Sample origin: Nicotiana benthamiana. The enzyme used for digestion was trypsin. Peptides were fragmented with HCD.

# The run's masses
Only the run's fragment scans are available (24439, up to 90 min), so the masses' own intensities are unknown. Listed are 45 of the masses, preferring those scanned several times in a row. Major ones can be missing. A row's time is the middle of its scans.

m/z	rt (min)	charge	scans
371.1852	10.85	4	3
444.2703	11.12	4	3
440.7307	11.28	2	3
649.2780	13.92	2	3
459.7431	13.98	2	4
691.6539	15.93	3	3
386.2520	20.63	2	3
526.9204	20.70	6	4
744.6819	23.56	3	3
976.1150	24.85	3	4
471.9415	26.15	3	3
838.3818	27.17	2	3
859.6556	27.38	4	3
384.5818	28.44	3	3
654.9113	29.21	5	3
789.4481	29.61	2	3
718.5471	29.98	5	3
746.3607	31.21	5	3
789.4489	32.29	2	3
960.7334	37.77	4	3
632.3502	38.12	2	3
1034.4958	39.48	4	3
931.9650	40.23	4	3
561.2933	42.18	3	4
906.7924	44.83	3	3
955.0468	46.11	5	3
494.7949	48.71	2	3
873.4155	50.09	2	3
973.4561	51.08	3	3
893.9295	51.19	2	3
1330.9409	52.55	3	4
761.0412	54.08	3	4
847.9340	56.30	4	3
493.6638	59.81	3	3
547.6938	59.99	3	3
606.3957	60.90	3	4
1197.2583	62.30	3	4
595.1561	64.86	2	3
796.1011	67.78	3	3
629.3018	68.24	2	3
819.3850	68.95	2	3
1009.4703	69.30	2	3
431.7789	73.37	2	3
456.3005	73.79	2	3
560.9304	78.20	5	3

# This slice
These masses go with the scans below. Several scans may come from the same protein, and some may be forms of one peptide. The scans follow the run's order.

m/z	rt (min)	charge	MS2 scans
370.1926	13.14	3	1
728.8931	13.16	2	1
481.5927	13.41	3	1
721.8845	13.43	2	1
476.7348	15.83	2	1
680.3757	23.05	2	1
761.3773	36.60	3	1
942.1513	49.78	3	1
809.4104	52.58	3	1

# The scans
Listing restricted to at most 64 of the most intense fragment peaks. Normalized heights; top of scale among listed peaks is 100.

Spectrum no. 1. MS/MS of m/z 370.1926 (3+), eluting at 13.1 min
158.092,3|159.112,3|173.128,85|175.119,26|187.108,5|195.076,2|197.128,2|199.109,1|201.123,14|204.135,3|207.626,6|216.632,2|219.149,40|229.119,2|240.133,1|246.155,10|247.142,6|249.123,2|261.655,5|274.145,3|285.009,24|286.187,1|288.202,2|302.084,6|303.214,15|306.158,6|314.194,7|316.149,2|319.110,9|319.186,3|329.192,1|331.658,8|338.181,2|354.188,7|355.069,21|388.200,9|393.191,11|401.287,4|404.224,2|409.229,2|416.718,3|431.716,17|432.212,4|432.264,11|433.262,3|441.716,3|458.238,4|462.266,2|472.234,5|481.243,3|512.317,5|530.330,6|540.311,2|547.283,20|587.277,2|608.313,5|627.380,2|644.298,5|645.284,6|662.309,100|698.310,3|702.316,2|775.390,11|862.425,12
Peptide: FVSIDDEKR
ID confidence: 0.99
From: S-norcoclaurine synthase-like (LOC104229420, A0A1U7WST1, Nicotiana sylvestris)
Fragment ions: 158.092 (y1-NH3), 159.112 (int. VS-CO), 173.128 (int. SI-CO), 175.119 (y1), 187.108 (int. VS), 201.123 (int. SI), 207.626 (y3-H2O(2+)), 216.632 (y3(2+)), 219.149 (a2), 229.119 (int. ID), 247.142 (b2), 274.145 (y4(2+)), 286.187 (y2-NH3), 303.214 (y2), 316.149 (int. SID), 331.658 (y5(2+)), 388.200 (y6(2+)), 431.716 (y7(2+)), 547.283 (y4), 644.298 (y5-H2O), 645.284 (y5-NH3), 662.309 (y5), 775.390 (y6), 862.425 (y7)

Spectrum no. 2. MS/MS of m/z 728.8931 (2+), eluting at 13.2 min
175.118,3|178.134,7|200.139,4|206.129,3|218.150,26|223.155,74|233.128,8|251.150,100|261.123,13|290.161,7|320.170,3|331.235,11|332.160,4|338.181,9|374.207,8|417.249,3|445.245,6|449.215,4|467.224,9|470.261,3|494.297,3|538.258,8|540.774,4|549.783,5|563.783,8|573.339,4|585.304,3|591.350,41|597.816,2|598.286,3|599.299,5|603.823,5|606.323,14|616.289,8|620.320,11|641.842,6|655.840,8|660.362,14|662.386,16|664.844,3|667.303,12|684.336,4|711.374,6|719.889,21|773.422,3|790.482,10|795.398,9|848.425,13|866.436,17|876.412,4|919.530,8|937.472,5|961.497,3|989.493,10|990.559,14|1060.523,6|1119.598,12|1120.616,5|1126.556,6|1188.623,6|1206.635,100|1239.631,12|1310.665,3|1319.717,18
Peptide: unassigned

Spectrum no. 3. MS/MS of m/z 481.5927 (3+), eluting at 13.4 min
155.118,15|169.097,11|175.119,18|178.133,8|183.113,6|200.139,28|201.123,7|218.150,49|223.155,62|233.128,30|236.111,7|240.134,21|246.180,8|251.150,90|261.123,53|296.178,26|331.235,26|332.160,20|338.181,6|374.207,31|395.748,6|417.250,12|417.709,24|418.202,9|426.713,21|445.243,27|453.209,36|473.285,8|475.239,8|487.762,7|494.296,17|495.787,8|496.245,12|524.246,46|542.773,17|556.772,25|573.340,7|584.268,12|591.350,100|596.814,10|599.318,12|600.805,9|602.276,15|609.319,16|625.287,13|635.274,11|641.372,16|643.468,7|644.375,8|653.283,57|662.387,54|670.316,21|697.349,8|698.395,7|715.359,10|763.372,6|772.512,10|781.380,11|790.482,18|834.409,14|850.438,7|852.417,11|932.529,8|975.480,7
Peptide: HLSDAEKAPYIAK
ID confidence: 0.99
From: HMG1/2-like protein (LOC104240841, A0A1U7Y5H2, Nicotiana sylvestris)
Fragment ions: 169.097 (int. AP), 200.139 (y2-H2O), 201.123 (y2-NH3), 218.150 (y2), 223.155 (a2), 233.128 (int. PY-CO), 251.150 (b2), 261.123 (int. PY), 296.178 (y5(2+)), 331.235 (y3), 332.160 (int. APY), 338.181 (b3), 374.207 (int. PYI), 395.748 (y7(2+)), 417.709 (b8-H2O(2+)), 418.202 (b8-NH3(2+)), 426.713 (b8(2+)), 445.243 (int. APYI), 453.209 (b4), 475.239 (b9(2+)), 494.296 (y4), 495.787 (y9(2+)), 524.246 (b5), 556.772 (b10(2+)), 591.350 (y5), 596.814 (y11(2+)), 635.274 (b6-H2O), 653.283 (b6), 662.387 (y6), 763.372 (b7-H2O), 781.380 (b7), 790.482 (y7), 834.409 (b8-H2O), 852.417 (b8)

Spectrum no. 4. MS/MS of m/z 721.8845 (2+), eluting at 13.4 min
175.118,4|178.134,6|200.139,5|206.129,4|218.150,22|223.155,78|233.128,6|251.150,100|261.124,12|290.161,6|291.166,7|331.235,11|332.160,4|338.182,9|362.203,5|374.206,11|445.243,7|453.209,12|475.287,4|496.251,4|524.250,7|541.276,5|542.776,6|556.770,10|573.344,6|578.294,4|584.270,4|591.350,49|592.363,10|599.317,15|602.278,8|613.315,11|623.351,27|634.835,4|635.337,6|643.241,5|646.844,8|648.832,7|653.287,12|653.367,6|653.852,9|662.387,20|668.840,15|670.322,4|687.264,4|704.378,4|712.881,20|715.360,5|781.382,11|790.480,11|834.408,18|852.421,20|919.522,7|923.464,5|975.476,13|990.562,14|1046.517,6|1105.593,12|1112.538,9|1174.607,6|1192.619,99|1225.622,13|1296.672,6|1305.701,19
Same neutral mass as scan 3, at another charge and at about the same time. Recurring here: that scan's b7, b8, b10(2+), y2, y3, y5, y6 and y7.
Peptide: HLSDAEKAPYIAK
ID confidence: 0.99
From: HMG1/2-like protein (LOC104240841, A0A1U7Y5H2, Nicotiana sylvestris)
Fragment ions: 200.139 (y2-H2O), 218.150 (y2), 223.155 (a2), 233.128 (int. PY-CO), 251.150 (b2), 261.124 (int. PY), 331.235 (y3), 332.160 (int. APY), 338.182 (b3), 374.206 (int. PYI), 445.243 (int. APYI), 453.209 (b4), 496.251 (a5), 524.250 (b5), 556.770 (b10(2+)), 591.350 (y5), 613.315 (b11(2+)), 648.832 (b12(2+)), 653.287 (b6), 662.387 (y6), 712.881 (precursor-H2O(2+)), 781.382 (b7), 790.480 (y7), 834.408 (b8-H2O), 852.421 (b8), 919.522 (y8), 990.562 (y9), 1105.593 (y10), 1112.538 (b10), 1174.607 (y11-H2O), 1192.619 (y11), 1225.622 (b11), 1305.701 (y12)

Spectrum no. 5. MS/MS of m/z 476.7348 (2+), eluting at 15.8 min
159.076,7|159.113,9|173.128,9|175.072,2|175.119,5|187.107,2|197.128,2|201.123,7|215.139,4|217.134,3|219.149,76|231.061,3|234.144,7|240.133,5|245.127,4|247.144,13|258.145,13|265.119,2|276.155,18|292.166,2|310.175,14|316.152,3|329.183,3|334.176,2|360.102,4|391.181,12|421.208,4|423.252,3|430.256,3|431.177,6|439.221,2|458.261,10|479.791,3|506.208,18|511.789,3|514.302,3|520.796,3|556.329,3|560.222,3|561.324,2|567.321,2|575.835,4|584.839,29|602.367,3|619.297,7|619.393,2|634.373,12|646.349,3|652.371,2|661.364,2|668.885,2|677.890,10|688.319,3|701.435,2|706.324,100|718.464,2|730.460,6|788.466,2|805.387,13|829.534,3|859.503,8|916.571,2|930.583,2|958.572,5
Compared with scan 1, this peptide measures about 156.10 Da lighter. Recurring here: scan 1's b2. Moved by the same mass: scan 1's y4 to 391.181 (y3 here), y5 to 506.208 (y4 here), y6 to 619.297 (y5 here), y7 to 706.324 (y6 here).
Peptide: FVSIDDEK
ID confidence: 0.99
From: S-norcoclaurine synthase-like (LOC104229420, A0A1U7WST1, Nicotiana sylvestris)
Fragment ions: 159.113 (int. VS-CO), 173.128 (int. SI-CO), 187.107 (int. VS), 201.123 (int. SI), 219.149 (a2), 231.061 (int. DD), 247.144 (b2), 258.145 (y2-H2O), 276.155 (y2), 316.152 (int. SID), 334.176 (b3), 360.102 (int. DDE), 391.181 (y3), 431.177 (int. SIDD), 506.208 (y4), 619.297 (y5), 688.319 (y6-H2O), 706.324 (y6), 805.387 (y7)

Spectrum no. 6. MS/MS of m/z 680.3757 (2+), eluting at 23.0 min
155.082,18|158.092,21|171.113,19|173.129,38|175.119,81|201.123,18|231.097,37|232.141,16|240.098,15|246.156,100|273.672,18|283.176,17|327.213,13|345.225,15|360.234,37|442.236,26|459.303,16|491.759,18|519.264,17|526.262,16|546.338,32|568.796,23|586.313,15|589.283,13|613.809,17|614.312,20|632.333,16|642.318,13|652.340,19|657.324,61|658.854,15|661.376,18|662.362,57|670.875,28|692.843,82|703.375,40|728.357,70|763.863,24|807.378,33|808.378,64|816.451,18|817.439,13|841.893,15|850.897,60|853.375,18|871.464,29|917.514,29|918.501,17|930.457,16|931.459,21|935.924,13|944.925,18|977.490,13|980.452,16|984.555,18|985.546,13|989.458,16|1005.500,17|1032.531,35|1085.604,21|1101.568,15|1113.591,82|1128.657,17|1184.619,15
Peptide: GLRDTIASGIEAR selected as M+1
ID confidence: 0.99
From: alanine transaminase (LOC104232014, A0A1U7XAD2, Nicotiana sylvestris)
Fragment ions: 158.092 (y1-NH3), 171.113 (b2), 175.119 (y1), 246.156 (y2), 327.213 (b3), 442.236 (b4), 526.262 (b5-NH3), 586.313 (y11-NH3(2+)), 632.333 (y6), 670.875 (precursor-H2O(2+)), 703.375 (y7), 816.451 (y8), 871.464 (b9), 917.514 (y9), 984.555 (b10), 1032.531 (y10), 1113.591 (b11), 1184.619 (b12)

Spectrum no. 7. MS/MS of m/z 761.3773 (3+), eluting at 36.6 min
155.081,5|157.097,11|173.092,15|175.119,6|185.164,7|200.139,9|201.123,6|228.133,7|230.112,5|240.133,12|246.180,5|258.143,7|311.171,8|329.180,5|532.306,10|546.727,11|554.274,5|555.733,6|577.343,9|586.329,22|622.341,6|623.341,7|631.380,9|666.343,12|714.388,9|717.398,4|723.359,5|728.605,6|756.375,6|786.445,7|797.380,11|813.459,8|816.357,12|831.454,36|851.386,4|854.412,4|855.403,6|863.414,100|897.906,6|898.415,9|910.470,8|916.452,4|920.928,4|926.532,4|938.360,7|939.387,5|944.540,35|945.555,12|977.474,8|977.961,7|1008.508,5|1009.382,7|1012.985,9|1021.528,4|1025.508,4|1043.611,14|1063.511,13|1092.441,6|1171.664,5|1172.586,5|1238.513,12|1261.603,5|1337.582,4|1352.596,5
Peptide: GVTALDPRANDFDLMYEQVK
ID confidence: 0.99
From: Phosphoribulokinase (LOC104236540, A0A1U7XQM8, Nicotiana sylvestris)
Fragment ions: 157.097 (b2), 240.133 (b3-H2O), 246.180 (y2), 258.143 (b3), 311.171 (b4-H2O), 329.180 (b4), 666.343 (y5), 797.380 (y6), 854.412 (y14-H2O(2+)), 863.414 (y14(2+)), 910.470 (y7), 920.928 (y15(2+)), 977.474 (y16(2+)), 1012.985 (y17(2+)), 1025.508 (y8), 1063.511 (y18(2+))

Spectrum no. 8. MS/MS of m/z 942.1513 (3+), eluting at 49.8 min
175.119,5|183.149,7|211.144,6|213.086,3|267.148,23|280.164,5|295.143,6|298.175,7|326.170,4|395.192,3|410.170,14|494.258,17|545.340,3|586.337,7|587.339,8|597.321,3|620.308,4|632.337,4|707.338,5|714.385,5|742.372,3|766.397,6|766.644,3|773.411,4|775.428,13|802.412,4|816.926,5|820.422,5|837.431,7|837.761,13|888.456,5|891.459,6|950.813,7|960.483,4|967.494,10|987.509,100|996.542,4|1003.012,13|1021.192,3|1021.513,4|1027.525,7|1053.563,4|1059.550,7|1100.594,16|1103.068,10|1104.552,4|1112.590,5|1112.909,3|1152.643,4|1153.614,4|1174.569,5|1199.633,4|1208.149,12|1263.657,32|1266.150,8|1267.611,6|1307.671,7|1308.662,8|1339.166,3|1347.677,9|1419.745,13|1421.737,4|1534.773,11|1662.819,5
Peptide: FFDPLSLAGTLQDGVYIPDTEKLER
ID confidence: 0.99
From: Chlorophyll a-b binding protein, chloroplastic (LOC104221518, A0A1U7W9G7, Nicotiana sylvestris)
Fragment ions: 175.119 (y1), 183.149 (int. PL-CO), 211.144 (int. PL), 213.086 (int. DP), 267.148 (a2), 280.164 (int. PLS-H2O), 295.143 (b2), 298.175 (int. PLS), 326.170 (int. DPL), 410.170 (b3), 494.258 (y8(2+)), 545.340 (y4), 620.308 (b5), 632.337 (y10(2+)), 707.338 (b6), 775.428 (y6), 802.412 (b7-H2O), 820.422 (b7), 888.456 (y15(2+)), 891.459 (b8), 967.494 (y17(2+)), 987.509 (y8), 1003.012 (y18(2+)), 1059.550 (y19(2+)), 1100.594 (y9), 1103.068 (y20(2+)), 1199.633 (y22-NH3(2+)), 1208.149 (y22(2+)), 1263.657 (y10), 1419.745 (y12), 1534.773 (y13), 1662.819 (y14)

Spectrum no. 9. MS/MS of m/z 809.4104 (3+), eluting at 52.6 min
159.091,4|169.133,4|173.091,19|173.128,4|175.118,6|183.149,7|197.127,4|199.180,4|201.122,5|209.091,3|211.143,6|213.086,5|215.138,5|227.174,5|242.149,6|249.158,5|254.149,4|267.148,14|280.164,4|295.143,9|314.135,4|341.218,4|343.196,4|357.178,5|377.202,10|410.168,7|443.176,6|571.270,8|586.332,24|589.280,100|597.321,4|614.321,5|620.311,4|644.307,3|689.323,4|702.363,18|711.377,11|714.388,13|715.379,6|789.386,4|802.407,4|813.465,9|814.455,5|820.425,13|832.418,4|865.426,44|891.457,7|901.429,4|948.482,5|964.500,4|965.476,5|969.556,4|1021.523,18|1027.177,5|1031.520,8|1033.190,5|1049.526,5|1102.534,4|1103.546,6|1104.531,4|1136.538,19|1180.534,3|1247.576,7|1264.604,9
Compared with scan 8, this peptide measures about 398.22 Da lighter. Shared peaks include scan 8's b2, b3, b5, b7 and b8. Moved by the same mass: scan 8's y6 to 377.202 (y3 here), y8 to 589.280 (y5 here), y9 to 702.363 (y6 here), y10 to 865.426 (y7 here), y12 to 1021.523 (y9 here).
Peptide: FFDPLSLAGTLQDGVYIPDTEK
ID confidence: 0.99
From: Chlorophyll a-b binding protein, chloroplastic (LOC104221518, A0A1U7W9G7, Nicotiana sylvestris)
Fragment ions: 173.128 (int. LS-CO), 183.149 (int. PL-CO), 197.127 (int. TL-H2O), 201.122 (int. LS), 211.143 (int. PL), 213.086 (int. DP), 215.138 (int. TL), 242.149 (int. LQ), 267.148 (a2), 295.143 (b2), 314.135 (int. PDT), 343.196 (int. TLQ), 357.178 (int. LQD), 377.202 (y3), 410.168 (b3), 443.176 (int. PDTE), 571.270 (y5-H2O), 589.280 (y5), 620.311 (b5), 689.323 (b6-H2O), 702.363 (y6), 802.407 (b7-H2O), 820.425 (b7), 865.426 (y7), 891.457 (b8), 948.482 (b9), 964.500 (y8), 1021.523 (y9), 1031.520 (b10-H2O), 1049.526 (b10), 1136.538 (y10), 1247.576 (y11-NH3), 1264.604 (y11)

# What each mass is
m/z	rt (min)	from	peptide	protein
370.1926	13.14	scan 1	FVSIDDEKR	S-norcoclaurine synthase-like (A0A1U7WST1)
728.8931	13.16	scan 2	not assigned	-
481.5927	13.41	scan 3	HLSDAEKAPYIAK	HMG1/2-like protein (A0A1U7Y5H2)
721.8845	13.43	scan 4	HLSDAEKAPYIAK	HMG1/2-like protein (A0A1U7Y5H2)
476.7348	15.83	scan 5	FVSIDDEK	S-norcoclaurine synthase-like (A0A1U7WST1)
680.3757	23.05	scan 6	GLRDTIASGIEAR selected as M+1	alanine transaminase (A0A1U7XAD2)
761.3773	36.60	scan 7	GVTALDPRANDFDLMYEQVK	Phosphoribulokinase (A0A1U7XQM8)
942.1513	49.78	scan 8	FFDPLSLAGTLQDGVYIPDTEKLER	Chlorophyll a-b binding protein, chloroplastic (A0A1U7W9G7)
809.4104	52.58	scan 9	FFDPLSLAGTLQDGVYIPDTEK	Chlorophyll a-b binding protein, chloroplastic (A0A1U7W9G7)

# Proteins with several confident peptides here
- Scans 1 and 5: 2 peptides of S-norcoclaurine synthase-like (LOC104229420, A0A1U7WST1, Nicotiana sylvestris). These scans cover residues 67-75 of its 150 residues.
- Scans 8 and 9: 2 peptides of Chlorophyll a-b binding protein, chloroplastic (LOC104221518, A0A1U7W9G7, Nicotiana sylvestris). These scans cover residues 198-222 of its 257 residues.